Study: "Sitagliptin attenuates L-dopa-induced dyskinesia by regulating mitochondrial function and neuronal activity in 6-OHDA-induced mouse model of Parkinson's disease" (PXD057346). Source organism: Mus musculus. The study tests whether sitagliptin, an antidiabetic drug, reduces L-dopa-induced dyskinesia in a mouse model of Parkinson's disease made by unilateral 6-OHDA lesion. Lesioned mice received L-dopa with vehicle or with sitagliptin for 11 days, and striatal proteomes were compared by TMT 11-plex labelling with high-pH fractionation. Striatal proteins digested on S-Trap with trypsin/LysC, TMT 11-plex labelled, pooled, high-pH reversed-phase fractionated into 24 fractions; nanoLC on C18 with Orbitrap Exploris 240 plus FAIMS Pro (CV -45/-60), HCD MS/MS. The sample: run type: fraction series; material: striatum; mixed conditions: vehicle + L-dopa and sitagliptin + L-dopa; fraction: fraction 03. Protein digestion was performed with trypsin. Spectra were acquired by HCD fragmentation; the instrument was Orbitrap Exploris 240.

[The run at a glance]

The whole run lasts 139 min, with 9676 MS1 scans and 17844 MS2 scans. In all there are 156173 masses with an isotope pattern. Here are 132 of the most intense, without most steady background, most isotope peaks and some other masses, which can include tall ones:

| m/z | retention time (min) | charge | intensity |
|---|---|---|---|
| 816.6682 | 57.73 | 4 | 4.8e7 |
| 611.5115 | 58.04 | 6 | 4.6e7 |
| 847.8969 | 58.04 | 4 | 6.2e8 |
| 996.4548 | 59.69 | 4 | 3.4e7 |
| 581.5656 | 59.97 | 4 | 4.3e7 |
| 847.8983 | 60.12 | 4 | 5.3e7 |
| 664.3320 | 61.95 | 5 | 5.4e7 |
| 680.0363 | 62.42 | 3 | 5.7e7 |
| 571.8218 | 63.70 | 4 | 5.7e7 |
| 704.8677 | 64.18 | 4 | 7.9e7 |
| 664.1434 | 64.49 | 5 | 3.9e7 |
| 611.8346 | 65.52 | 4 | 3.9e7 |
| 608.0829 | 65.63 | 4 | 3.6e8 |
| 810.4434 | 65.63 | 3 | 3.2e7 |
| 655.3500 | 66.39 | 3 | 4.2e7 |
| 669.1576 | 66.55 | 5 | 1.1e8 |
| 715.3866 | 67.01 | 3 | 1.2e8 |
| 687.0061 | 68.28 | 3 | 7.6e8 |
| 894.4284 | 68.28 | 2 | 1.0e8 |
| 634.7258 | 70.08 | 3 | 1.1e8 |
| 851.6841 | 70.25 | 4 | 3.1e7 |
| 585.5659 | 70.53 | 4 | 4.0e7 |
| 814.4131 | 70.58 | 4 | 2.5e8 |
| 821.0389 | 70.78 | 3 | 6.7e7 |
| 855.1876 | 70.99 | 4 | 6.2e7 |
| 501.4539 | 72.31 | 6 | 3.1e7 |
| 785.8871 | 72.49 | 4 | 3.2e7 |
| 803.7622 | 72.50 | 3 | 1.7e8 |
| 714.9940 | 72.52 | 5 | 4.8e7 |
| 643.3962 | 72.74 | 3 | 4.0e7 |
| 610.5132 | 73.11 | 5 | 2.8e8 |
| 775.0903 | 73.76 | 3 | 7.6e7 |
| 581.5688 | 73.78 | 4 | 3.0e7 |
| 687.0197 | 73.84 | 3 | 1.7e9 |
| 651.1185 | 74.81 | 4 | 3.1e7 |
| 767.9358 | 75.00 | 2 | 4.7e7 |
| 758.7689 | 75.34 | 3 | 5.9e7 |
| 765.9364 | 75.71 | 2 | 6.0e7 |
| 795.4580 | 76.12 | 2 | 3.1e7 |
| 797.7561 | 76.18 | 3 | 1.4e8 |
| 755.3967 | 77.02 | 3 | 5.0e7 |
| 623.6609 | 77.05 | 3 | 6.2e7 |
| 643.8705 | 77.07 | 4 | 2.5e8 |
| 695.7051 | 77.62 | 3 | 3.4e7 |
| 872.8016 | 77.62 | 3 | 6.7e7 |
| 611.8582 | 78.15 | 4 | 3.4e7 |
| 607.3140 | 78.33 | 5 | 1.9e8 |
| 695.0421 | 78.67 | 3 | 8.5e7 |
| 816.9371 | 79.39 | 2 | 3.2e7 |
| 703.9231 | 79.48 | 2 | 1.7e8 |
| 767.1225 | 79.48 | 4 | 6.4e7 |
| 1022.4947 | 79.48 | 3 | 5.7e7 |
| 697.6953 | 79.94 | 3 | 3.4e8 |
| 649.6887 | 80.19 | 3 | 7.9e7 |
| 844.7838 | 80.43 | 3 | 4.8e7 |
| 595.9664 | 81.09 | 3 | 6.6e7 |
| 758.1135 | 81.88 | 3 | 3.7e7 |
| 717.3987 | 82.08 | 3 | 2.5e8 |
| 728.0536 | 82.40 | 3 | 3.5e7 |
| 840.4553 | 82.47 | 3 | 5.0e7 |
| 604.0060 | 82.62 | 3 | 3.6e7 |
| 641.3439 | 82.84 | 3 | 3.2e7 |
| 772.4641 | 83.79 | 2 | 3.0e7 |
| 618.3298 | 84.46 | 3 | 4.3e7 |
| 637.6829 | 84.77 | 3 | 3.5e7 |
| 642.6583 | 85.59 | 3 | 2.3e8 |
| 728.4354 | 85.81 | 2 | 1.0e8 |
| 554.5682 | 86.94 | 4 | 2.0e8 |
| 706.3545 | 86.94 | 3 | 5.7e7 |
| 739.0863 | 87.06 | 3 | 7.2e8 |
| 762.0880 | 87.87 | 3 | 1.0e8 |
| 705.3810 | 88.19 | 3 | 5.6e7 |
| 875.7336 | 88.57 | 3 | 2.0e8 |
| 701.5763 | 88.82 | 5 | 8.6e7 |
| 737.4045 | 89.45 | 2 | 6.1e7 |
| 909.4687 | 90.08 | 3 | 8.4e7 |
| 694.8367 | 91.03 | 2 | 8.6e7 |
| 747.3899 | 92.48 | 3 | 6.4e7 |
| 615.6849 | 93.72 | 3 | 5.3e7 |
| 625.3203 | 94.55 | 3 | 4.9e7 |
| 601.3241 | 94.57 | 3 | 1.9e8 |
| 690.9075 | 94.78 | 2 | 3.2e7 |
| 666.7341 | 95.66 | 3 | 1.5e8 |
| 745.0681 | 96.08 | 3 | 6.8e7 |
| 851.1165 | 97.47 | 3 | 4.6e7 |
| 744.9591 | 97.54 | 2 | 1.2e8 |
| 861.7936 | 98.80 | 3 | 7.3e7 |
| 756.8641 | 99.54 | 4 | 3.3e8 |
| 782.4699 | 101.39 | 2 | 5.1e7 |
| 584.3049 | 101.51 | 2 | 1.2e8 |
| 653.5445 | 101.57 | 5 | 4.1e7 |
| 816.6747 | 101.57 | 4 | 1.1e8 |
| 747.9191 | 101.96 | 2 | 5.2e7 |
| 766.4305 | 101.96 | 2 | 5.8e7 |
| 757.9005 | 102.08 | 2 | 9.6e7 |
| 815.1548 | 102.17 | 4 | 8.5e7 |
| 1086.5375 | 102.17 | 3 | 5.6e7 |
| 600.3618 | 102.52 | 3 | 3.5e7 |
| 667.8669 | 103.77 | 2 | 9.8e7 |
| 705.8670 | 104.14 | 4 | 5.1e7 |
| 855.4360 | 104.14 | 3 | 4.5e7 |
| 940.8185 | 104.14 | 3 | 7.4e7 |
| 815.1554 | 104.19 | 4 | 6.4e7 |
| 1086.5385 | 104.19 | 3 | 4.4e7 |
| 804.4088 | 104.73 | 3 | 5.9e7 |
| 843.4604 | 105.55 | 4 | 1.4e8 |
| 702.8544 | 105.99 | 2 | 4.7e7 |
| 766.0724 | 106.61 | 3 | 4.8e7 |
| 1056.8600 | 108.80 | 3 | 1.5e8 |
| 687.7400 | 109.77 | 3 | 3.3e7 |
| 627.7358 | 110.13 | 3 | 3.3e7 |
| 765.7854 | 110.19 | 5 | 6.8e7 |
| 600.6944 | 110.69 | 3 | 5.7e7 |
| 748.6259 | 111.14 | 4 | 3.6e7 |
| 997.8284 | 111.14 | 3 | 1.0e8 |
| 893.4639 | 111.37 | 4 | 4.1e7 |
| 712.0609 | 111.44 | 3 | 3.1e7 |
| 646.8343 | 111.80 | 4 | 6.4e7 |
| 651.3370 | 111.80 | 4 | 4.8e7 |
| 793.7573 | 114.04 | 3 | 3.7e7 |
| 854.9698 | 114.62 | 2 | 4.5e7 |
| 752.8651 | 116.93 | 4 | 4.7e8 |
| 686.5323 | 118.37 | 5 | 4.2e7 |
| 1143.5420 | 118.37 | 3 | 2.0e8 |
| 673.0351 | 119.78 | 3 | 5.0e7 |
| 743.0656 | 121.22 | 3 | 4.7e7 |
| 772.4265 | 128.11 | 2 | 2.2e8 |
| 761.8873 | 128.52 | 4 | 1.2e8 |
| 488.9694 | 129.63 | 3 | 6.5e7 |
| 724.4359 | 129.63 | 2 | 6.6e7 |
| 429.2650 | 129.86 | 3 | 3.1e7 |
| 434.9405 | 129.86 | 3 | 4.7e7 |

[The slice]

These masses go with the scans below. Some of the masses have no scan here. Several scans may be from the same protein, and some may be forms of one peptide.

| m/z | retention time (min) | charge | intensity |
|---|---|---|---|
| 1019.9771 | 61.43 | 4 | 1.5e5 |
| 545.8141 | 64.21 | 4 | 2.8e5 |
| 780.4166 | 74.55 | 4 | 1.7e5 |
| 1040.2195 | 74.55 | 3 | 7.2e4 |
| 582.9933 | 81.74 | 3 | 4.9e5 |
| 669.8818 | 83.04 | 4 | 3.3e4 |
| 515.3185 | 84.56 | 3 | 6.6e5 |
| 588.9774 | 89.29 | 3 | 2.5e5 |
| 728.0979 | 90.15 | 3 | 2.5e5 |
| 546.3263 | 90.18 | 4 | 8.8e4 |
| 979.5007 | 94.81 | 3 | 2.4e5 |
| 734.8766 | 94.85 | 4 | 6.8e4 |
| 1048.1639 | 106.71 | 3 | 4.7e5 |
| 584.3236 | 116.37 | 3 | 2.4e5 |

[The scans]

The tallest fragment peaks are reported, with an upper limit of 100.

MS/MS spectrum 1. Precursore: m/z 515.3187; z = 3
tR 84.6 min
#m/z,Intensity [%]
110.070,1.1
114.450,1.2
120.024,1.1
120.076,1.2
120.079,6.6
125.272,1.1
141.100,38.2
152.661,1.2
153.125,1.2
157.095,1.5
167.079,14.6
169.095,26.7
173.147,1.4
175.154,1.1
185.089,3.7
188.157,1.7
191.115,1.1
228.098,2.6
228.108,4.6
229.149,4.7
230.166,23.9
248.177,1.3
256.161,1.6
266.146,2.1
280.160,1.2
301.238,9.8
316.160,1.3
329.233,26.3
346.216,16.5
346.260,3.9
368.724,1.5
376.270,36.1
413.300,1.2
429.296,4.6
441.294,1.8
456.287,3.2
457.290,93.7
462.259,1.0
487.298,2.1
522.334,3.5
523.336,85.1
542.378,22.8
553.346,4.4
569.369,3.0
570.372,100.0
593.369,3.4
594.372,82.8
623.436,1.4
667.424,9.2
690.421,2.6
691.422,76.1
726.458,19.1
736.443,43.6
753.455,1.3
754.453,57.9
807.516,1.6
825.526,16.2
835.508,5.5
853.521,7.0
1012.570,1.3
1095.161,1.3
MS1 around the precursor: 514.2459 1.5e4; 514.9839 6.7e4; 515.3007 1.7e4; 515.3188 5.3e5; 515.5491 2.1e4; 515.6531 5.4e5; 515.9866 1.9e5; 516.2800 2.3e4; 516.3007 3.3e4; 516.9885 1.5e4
Labelled peaks: y1 +K[TMT6plex] at 376.270; y2 +F at 523.336; y3 +A at 594.372; y4 +P at 691.422; y4^2+ at 346.216; b1 +[TMT6plex]-V at 329.233; b2 +Q at 457.290; b3 +L at 570.372; b4 +P at 667.424; b5 +S at 754.453; b6 +V at 853.521; b3-NH3 at 553.346; b5-H2O at 736.443; b6-H2O at 835.508; a1 at 301.238; a2 at 429.296; a3 at 542.378; a5 at 726.458; a6 at 825.526; int(PA-CO) at 141.100; int(PS-CO) at 157.095; int(PS-H2O) at 167.079; int(PA) at 169.095; int(PS) at 185.089; int(PAF) at 316.160; Imm-F at 120.079; cleaved tag at 230.166
Best candidate: [TMT6plex]-VQLPSVPAFK[TMT6plex] (99%)
From: Agrin (Agrn, A2ASQ1)

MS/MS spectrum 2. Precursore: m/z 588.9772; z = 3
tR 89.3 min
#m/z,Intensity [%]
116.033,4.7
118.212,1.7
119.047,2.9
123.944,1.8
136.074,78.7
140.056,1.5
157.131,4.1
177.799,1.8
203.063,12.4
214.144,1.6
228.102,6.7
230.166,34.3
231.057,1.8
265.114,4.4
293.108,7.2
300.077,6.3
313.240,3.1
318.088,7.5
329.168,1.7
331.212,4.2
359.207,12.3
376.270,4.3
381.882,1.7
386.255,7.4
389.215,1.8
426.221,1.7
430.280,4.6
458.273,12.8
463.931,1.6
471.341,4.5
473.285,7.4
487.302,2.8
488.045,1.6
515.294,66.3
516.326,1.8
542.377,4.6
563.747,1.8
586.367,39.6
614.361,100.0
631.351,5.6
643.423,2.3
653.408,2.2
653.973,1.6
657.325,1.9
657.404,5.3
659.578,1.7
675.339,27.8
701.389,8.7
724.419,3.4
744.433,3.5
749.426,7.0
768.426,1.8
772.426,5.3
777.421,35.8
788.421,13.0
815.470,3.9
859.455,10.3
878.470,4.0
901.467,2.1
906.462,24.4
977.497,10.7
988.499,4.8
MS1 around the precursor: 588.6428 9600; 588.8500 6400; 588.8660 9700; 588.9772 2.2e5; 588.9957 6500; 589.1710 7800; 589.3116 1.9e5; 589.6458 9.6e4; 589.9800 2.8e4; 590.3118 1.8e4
Labelled peaks: none
Best candidate: unassigned

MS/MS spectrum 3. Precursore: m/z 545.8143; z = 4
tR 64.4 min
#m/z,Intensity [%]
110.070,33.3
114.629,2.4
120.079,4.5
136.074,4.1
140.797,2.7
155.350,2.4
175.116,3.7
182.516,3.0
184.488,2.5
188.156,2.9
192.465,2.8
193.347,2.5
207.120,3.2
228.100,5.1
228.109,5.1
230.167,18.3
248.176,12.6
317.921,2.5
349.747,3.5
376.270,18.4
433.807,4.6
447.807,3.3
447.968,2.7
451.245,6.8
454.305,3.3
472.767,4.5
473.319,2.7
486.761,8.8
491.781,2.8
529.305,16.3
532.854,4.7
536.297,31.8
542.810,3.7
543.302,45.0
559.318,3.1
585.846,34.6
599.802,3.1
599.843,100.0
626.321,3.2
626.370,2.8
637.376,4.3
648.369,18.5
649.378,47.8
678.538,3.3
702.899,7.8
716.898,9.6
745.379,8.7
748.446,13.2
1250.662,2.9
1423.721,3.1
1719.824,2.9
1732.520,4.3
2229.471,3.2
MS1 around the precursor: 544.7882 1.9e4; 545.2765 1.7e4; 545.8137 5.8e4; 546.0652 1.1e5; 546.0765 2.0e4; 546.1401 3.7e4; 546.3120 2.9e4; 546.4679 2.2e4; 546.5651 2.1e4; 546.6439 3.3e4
Labelled peaks: y1 +K[TMT6plex] at 376.270; y2 +C[Carbamidomethyl] at 536.297; y3 +L at 649.378; y4 +V at 748.446; y6^2+ +PH at 491.781; b3 +[TMT6plex]-ESL at 559.318; b5 +AD at 745.379; b6^2+ +R at 451.245; b7^2+ +A at 486.761; b8^2+ +L at 543.302; b9^2+ +L at 599.843; b10^2+ +P at 648.369; b11^2+ +H at 716.898; int(RALL) at 454.305; Imm-H at 110.070; cleaved tag at 230.167
Best candidate: [TMT6plex]-ESLADRALLPHVLC[Carbamidomethyl]K[TMT6plex] (99%)
From: Heterogeneous nuclear ribonucleoprotein U-like protein 2 (Hnrnpul2, Q00PI9)

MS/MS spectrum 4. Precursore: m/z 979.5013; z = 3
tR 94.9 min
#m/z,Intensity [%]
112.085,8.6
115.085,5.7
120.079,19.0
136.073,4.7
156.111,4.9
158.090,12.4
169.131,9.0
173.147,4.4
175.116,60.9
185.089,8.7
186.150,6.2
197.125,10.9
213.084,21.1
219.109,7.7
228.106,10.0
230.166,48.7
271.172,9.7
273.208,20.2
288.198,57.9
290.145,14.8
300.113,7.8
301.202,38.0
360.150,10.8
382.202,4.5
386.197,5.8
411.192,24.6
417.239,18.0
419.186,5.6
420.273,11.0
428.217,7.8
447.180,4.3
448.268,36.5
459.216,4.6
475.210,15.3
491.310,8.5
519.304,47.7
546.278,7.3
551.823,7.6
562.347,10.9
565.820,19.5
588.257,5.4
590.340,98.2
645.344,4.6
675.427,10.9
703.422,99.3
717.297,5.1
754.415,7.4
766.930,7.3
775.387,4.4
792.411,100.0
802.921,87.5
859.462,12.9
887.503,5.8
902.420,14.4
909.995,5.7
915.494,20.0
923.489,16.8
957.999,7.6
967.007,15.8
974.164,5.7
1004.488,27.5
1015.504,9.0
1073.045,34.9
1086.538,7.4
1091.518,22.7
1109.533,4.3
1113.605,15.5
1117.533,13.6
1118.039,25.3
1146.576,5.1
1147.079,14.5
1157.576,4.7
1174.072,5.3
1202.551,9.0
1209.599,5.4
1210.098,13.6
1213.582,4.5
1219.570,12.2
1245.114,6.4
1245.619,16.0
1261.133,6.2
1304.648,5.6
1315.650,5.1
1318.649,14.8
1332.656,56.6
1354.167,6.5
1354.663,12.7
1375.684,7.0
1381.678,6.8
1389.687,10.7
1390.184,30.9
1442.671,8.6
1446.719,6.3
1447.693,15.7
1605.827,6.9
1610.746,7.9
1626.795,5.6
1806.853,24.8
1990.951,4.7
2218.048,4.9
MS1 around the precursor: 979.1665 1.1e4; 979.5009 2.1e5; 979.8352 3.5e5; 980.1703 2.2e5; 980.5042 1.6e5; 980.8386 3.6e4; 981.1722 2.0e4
Labelled peaks: y1 +R at 175.116; y2 +L at 288.198; y3 +E at 417.239; y4 +E at 546.278; y5 +V at 645.344; y6 +F at 792.411; y8 +PD at 1004.488; y9 +S at 1091.518; y10 +Q at 1219.570; y11 +I at 1332.656; y12 +D at 1447.693; y13 +Y at 1610.746; y15 +PV at 1806.853; y19^2+ at 1117.533; y20^2+ +L at 1174.072; y21^2+ +A at 1209.599; y22^2+ +A at 1245.114; y23^2+ +F at 1318.649; b1 +[TMT6plex]-A at 301.202; b2 +F at 448.268; b3 +A at 519.304; b4 +A at 590.340; b5 +L at 703.422; b7 +PS at 887.503; b9^2+ +SR at 565.820; b13^2+ at 802.921; b14^2+ +I at 859.462; b15^2+ +Q at 923.489; b16^2+ +S at 967.007; b18^2+ +PD at 1073.045; b19^2+ +F at 1146.576; y1-NH3 at 158.090; y2-NH3 at 271.172; y6-NH3 at 775.387; y10-NH3 at 1202.551; b9-NH3 at 1113.605; b16-H2O^2+ at 957.999; a1 at 273.208; a2 at 420.273; a3 at 491.310; a4 at 562.347; a5 at 675.427; int(PV-CO) at 169.131; int(PS) at 185.089; int(PV) at 197.125; int(PD) at 213.084; int(FA) at 219.109; int(FAA) at 290.145; int(SPD) at 300.113; int(PDF) at 360.150; int(PSSR) at 428.217; int(SPDF) at 447.180; int(PDFV) at 459.216; int(PVYD) at 475.210; int(PDFVE) at 588.257; int(PDFVEE) at 717.297; Imm-R-NH3 at 112.085; Imm-F at 120.079; Imm-Y at 136.073; cleaved tag at 230.166; y19^2+ isotope at 1118.039; y21^2+ isotope at 1210.098; y22^2+ isotope at 1245.619
Best candidate: [TMT6plex]-AFAALPSSRPVYDIQSPDFVEELR (99%)
From: Protein scribble homolog (Scrib, Q80U72)

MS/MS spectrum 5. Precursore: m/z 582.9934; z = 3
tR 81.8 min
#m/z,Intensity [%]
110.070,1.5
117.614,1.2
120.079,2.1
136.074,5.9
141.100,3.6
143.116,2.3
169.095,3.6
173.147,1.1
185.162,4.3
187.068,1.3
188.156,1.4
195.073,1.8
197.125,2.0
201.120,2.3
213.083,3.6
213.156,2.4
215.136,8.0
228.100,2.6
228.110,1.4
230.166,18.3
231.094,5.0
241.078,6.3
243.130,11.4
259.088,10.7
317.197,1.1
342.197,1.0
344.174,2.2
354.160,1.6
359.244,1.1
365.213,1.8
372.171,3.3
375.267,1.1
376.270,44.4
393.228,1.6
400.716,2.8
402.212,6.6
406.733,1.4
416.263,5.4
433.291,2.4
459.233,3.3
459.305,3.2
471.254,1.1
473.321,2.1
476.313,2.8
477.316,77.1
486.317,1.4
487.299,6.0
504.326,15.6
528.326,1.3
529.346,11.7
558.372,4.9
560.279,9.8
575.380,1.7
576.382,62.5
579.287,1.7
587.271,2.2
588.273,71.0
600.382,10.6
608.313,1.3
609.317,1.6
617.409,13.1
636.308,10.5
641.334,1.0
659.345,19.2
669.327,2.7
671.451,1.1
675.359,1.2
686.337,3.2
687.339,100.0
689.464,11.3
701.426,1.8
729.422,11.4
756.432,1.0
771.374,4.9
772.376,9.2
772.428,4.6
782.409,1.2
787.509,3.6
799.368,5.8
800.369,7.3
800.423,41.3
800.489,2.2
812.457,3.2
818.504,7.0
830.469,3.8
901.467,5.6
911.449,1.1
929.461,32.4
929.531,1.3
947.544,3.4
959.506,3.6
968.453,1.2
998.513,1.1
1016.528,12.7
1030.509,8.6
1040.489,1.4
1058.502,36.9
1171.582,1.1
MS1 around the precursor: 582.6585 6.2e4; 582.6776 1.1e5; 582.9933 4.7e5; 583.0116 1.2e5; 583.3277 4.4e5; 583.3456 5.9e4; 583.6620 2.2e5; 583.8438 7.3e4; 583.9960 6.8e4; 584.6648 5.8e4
Labelled peaks: y1 +K[TMT6plex] at 376.270; y2 +T at 477.316; y3 +V at 576.382; y4 +I at 689.464; y5 +E at 818.504; y6 +E at 947.544; b2 +[TMT6plex]-GD at 402.212; b3 +G at 459.233; b4 +E at 588.273; b5 +V at 687.339; b6 +L at 800.423; b7 +E at 929.461; b8 +E at 1058.502; b9 +I at 1171.582; y1-NH3 at 359.244; y2-H2O at 459.305; y3-H2O at 558.372; y4-H2O at 671.451; y5-H2O at 800.489; y6-H2O at 929.531; b5-H2O at 669.327; b6-H2O at 782.409; b7-H2O at 911.449; b8-H2O at 1040.489; a4 at 560.279; a5 at 659.345; a6 at 772.428; a7 at 901.467; a8 at 1030.509; int(VL-CO) at 185.162; int(GE) at 187.068; int(VT) at 201.120; int(VL) at 213.156; int(LE-CO) at 215.136; int(EE-CO) at 231.094; int(EE-H2O) at 241.078; int(LE) at 243.130; int(EE) at 259.088; int(EVL) at 342.197; int(LEE-H2O) at 354.160; int(LEE) at 372.171; cleaved tag at 230.166
Best candidate: [TMT6plex]-GDGEVLEEIVTK[TMT6plex] (99%)
From: ADP-ribosylation factor-like protein 6-interacting protein 4 (Arl6ip4, Q9JM93)

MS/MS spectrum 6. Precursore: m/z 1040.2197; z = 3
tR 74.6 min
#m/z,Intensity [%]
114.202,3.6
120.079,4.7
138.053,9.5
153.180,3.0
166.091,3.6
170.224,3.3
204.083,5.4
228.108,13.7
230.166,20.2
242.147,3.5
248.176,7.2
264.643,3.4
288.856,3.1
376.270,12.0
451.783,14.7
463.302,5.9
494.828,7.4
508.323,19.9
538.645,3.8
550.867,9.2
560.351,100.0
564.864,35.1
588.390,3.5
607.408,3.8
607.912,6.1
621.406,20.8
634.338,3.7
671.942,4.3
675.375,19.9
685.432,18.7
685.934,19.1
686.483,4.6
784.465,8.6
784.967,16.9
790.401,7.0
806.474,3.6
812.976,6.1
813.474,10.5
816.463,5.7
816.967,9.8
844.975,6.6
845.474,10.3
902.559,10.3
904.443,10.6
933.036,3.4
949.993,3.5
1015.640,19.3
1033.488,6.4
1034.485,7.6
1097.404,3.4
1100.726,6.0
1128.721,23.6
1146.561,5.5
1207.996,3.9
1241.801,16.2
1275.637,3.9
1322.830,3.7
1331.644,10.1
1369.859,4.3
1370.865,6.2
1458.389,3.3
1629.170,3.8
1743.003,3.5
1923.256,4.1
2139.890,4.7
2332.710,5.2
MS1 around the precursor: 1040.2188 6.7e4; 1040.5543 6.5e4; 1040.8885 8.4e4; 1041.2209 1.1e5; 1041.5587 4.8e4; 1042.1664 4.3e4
Labelled peaks: y1 +K[TMT6plex] at 376.270; y2 +S at 463.302; y3 +P at 560.351; y4 +D at 675.375; y5 +D at 790.401; y6 +N at 904.443; y7 +E at 1033.488; y8 +L at 1146.561; y11 +GGA at 1331.644; b2 +[TMT6plex]-VK[TMT6plex] at 686.483; b4 +SE at 902.559; b4^2+ at 451.783; b5 +L at 1015.640; b5^2+ at 508.323; b6 +L at 1128.721; b6^2+ at 564.864; b7 +I at 1241.801; b7^2+ at 621.406; b8 +Q at 1369.859; b8^2+ at 685.432; b10^2+ +M[Oxidation]D at 816.463; b11^2+ +G at 844.975; a6 at 1100.726; int(IQ) at 242.147; cleaved tag at 230.166; b8^2+ isotope at 685.934; b10^2+ isotope at 816.967; b11^2+ isotope at 845.474; y7 isotope at 1034.485; b8 isotope at 1370.865
Best candidate: [TMT6plex]-VK[TMT6plex]SELLIQM[Oxidation]DGVGGALENDDPSK[TMT6plex] (99%)
From: Katanin p60 ATPase-containing subunit A-like 1 (Katnal1, Q8K0T4)

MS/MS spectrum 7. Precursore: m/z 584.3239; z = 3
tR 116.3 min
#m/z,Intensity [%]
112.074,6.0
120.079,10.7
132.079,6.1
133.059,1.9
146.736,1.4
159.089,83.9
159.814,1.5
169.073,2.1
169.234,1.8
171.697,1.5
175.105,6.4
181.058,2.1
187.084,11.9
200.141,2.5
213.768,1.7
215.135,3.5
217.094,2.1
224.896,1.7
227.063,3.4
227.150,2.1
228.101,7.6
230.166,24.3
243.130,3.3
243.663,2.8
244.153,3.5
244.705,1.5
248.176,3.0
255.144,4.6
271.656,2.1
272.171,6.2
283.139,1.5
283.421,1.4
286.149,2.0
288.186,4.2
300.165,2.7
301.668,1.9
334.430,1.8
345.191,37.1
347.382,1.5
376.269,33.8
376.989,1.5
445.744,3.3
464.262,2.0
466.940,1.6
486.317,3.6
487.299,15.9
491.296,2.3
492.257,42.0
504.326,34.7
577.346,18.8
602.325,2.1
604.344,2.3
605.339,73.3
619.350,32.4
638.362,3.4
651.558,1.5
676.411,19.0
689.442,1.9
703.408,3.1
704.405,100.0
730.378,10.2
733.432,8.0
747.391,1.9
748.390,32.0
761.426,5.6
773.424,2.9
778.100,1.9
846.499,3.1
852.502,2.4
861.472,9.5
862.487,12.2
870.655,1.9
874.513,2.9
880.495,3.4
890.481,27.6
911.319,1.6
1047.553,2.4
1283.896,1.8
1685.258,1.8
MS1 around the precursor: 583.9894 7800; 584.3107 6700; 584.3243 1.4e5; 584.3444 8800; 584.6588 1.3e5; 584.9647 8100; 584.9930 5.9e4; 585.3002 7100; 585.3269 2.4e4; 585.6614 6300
Labelled peaks: y1 +K[TMT6plex] at 376.269; y2 +Q at 504.326; y3 +D at 619.350; y4 +E at 748.390; y5 +L at 861.472; y6 +W at 1047.553; b1 +[TMT6plex]-N[Deamidated] at 345.191; b2 +F at 492.257; b3 +I at 605.339; b4 +V at 704.405; b5 +W at 890.481; y2-H2O at 486.317; y2-NH3 at 487.299; y2-NH3^2+ at 244.153; y3-NH3 at 602.325; y3-NH3^2+ at 301.668; y4-H2O at 730.378; a2 at 464.262; a3 at 577.346; a4 at 676.411; a5 at 862.487; int(LE-CO) at 215.135; int(LE) at 243.130; int(WL-CO) at 272.171; int(VW) at 286.149; int(WL) at 300.165; Imm-F at 120.079; Imm-W at 159.089; cleaved tag at 230.166
Best candidate: [TMT6plex]-N[Deamidated]FIVWLEDQK[TMT6plex] (99%)
From: RNA transcription, translation and transport factor protein (RTRAF, Q9CQE8)

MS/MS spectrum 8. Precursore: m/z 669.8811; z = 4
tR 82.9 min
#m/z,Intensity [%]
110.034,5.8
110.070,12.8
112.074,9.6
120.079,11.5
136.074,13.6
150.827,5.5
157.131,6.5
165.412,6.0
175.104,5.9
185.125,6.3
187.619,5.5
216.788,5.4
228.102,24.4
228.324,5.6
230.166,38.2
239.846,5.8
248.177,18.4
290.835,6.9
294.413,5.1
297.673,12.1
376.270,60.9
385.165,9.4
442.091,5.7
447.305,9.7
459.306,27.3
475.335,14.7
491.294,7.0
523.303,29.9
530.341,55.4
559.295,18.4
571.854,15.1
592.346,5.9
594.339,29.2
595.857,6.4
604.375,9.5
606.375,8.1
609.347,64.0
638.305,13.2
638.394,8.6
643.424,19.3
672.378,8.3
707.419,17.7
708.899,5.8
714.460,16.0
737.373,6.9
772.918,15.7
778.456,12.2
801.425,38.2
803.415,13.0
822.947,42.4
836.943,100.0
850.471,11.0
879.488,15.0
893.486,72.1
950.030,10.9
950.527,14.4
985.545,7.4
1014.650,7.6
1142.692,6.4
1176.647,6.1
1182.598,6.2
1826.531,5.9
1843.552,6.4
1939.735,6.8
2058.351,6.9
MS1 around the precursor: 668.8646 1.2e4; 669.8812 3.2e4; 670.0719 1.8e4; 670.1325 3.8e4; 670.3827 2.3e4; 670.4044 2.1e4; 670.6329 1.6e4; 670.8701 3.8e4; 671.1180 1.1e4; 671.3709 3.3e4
Labelled peaks: y1 +K[TMT6plex] at 376.270; y2 +M[Oxidation] at 523.303; y3 +A at 594.339; y3^2+ at 297.673; y4 +L at 707.419; y5 +A at 778.456; b3 +[TMT6plex]-NNT at 559.295; b4 +L at 672.378; b5 +M at 803.415; b7^2+ +GK[TMT6plex] at 609.347; b10^2+ +PTE at 772.918; b11^2+ +G at 801.425; b12^2+ +A at 836.943; b13^2+ +L at 893.486; b14^2+ +I at 950.030; b15^2+ +A at 985.545; y2-CH4SO at 459.306; y3-CH4SO at 530.341; y4-CH4SO at 643.424; y5-CH4SO at 714.460; int(AL-CO) at 157.131; int(AL) at 185.125; int(PTEG) at 385.165; cleaved tag at 230.166; b14^2+ isotope at 950.527
Best candidate: [TMT6plex]-NNTLMGK[TMT6plex]PTEGALIALAM[Oxidation]K[TMT6plex] (99%)
From: Calcium-transporting ATPase type 2C member 1 (Atp2c1, Q80XR2)

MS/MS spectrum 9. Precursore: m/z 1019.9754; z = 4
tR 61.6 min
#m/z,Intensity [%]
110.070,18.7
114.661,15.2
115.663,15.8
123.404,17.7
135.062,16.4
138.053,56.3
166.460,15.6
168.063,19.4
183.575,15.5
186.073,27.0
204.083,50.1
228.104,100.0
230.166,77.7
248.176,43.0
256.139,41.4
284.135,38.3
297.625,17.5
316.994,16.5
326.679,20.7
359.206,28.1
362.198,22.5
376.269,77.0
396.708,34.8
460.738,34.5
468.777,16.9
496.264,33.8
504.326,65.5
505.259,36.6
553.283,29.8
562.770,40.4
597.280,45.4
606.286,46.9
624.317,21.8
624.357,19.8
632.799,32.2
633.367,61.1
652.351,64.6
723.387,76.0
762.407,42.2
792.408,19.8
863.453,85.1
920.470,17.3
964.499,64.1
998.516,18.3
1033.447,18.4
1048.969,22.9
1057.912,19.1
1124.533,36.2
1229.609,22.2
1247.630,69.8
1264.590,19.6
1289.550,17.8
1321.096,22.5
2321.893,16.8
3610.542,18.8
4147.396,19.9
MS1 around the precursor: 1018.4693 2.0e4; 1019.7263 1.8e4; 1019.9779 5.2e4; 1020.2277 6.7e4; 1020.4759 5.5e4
Labelled peaks: y1 +K[TMT6plex] at 376.269; y2 +Q at 504.326; y3 +E at 633.367; y4 +E at 762.407; y5 +T at 863.453; y6 +T at 964.499; y8 +PW at 1247.630; y8^2+ at 624.317; b1 +[TMT6plex]-E at 359.206; b2 +H at 496.264; b3 +G at 553.283; b4 +V at 652.351; b4^2+ at 326.679; b5 +A at 723.387; b5^2+ at 362.198; b8^2+ +SQA at 505.259; b9 +D at 1124.533; b9^2+ at 562.770; b10^2+ +S at 606.286; b23^2+ at 1321.096; y8-H2O at 1229.609; b6-H2O at 792.408; b6-H2O^2+ at 396.708; b7-H2O at 920.470; b7-H2O^2+ at 460.738; b10-H2O^2+ at 597.280; b11-H2O at 1264.590; b11-H2O^2+ at 632.799; a4 at 624.357; int(PW-CO) at 256.139; int(PW) at 284.135; Imm-H at 110.070; cleaved tag at 230.166
Best candidate: [TMT6plex]-EHGVASQADSAAPSERFEGPC[Carbamidomethyl]IDSTPWTTEEQK[TMT6plex] at M+1 (99%)
From: DnaJ homolog subfamily C member 2 (Dnajc2, P54103)

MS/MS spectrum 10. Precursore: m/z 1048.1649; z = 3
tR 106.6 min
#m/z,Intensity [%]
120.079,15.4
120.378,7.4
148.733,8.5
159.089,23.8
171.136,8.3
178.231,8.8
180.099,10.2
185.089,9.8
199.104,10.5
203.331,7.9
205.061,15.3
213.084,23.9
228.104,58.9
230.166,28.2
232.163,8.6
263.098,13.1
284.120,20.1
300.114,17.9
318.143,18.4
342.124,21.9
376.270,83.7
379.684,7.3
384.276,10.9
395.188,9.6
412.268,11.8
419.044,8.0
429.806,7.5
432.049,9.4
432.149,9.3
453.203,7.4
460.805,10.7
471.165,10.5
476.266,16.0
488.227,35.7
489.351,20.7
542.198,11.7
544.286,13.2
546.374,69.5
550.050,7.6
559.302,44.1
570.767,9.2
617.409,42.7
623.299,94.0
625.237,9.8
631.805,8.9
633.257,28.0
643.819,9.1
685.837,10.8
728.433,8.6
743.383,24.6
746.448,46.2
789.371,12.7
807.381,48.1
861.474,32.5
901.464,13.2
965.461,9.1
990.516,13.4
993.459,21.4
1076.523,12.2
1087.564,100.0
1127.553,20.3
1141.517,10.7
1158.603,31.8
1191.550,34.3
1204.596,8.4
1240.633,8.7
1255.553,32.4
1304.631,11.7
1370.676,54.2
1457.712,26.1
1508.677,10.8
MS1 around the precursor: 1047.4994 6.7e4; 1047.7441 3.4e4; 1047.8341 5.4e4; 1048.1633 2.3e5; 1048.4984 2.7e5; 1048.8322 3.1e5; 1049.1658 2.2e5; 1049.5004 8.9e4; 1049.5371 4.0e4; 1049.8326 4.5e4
Labelled peaks: y1 +K[TMT6plex] at 376.270; y2 +I at 489.351; y3 +G at 546.374; y4 +A at 617.409; y5 +E at 746.448; y6 +D at 861.474; y7 +E at 990.516; y8 +P at 1087.564; y8^2+ at 544.286; y9 +A at 1158.603; y11 +PD at 1370.676; y11^2+ at 685.837; y12 +S at 1457.712; b3 +[TMT6plex]-M[Dioxidation]VM at 623.299; b5 +PS at 807.381; b6 +W at 993.459; b8 +FD at 1255.553; y5-H2O at 728.433; b5-H2O at 789.371; a6 at 965.461; int(PS) at 185.089; int(M[Oxidation]G) at 205.061; int(PD) at 213.084; int(FD) at 263.098; int(PDA) at 284.120; int(SPD) at 300.114; int(LM[Oxidation]G) at 318.143; int(PED) at 342.124; int(PEDE) at 471.165; int(PEDEA) at 542.198; int(PDAPED) at 625.237; int(PSWFD) at 633.257; Imm-F at 120.079; Imm-W at 159.089; cleaved tag at 230.166
Best candidate: [TMT6plex]-M[Dioxidation]VMPSWFDLM[Oxidation]GLSPDAPEDEAGIK[TMT6plex] (50%); else [TMT6plex]-MVM[Dioxidation]PSWFDLM[Oxidation]GLSPDAPEDEAGIK[TMT6plex] (35%)
From: Acyl-protein thioesterase 2 (Lypla2, Q9WTL7)

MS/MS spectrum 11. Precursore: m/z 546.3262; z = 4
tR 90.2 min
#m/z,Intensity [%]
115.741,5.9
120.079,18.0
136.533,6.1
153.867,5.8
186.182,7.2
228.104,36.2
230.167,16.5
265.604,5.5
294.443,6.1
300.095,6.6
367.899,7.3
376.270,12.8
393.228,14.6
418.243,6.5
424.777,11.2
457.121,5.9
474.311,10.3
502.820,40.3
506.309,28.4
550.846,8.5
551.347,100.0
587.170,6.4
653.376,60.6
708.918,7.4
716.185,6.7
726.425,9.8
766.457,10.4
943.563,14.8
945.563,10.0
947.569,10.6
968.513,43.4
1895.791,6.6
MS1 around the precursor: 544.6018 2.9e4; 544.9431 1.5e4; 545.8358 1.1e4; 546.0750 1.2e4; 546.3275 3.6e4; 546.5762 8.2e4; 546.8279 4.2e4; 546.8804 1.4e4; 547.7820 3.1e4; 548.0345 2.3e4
Labelled peaks: y1 +K[TMT6plex] at 376.270; y3^2+ +K[TMT6plex]D at 424.777; y4^2+ +V at 474.311; y5^2+ +G at 502.820; y6^2+ +P at 551.347; y6^3+ at 367.899; y9^2+ +SDL at 708.918; b1 +[TMT6plex]-Y at 393.228; b2 +L at 506.309; b3 +F at 653.376; b4 +L at 766.457; b6 +SD at 968.513; int(PGVK[TMT6plex]D) at 726.425; Imm-F at 120.079; cleaved tag at 230.167
Best candidate: [TMT6plex]-YLFLSDLPGVK[TMT6plex]DK[TMT6plex] (99%)
From: ATP synthase subunit s, mitochondrial (Dmac2l, Q9CRA7)

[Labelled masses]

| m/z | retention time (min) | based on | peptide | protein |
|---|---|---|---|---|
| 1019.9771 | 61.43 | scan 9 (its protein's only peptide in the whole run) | [TMT6plex]-EHGVASQADSAAPSERFEGPC[Carbamidomethyl]IDSTPWTTEEQK[TMT6plex] at M+1 | Dnajc2 (rests on one peptide) |
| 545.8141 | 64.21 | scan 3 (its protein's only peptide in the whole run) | [TMT6plex]-ESLADRALLPHVLC[Carbamidomethyl]K[TMT6plex] | Hnrnpul2 (rests on one peptide) |
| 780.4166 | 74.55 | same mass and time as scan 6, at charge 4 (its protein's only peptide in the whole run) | [TMT6plex]-VK[TMT6plex]SELLIQM[Oxidation]DGVGGALENDDPSK[TMT6plex] | Katnal1 (rests on one peptide) |
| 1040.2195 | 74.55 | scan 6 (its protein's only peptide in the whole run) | [TMT6plex]-VK[TMT6plex]SELLIQM[Oxidation]DGVGGALENDDPSK[TMT6plex] | Katnal1 (rests on one peptide) |
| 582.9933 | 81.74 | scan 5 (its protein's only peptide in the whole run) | [TMT6plex]-GDGEVLEEIVTK[TMT6plex] | Arl6ip4 (rests on one peptide) |
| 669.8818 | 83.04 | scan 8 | [TMT6plex]-NNTLMGK[TMT6plex]PTEGALIALAM[Oxidation]K[TMT6plex] | Atp2c1 |
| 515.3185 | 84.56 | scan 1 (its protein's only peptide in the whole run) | [TMT6plex]-VQLPSVPAFK[TMT6plex] | Agrn (rests on one peptide) |
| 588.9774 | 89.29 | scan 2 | unknown | - |
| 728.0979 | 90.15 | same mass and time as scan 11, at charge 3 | [TMT6plex]-YLFLSDLPGVK[TMT6plex]DK[TMT6plex] | Dmac2l |
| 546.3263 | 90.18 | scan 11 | [TMT6plex]-YLFLSDLPGVK[TMT6plex]DK[TMT6plex] | Dmac2l |
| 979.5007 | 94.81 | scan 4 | [TMT6plex]-AFAALPSSRPVYDIQSPDFVEELR | Scrib |
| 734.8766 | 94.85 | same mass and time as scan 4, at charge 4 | [TMT6plex]-AFAALPSSRPVYDIQSPDFVEELR | Scrib |
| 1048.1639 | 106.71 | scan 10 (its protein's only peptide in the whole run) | [TMT6plex]-M[Dioxidation]VMPSWFDLM[Oxidation]GLSPDAPEDEAGIK[TMT6plex] (site uncertain) | Lypla2 (rests on one peptide) |
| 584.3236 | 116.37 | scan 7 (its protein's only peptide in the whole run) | [TMT6plex]-N[Deamidated]FIVWLEDQK[TMT6plex] | RTRAF (rests on one peptide) |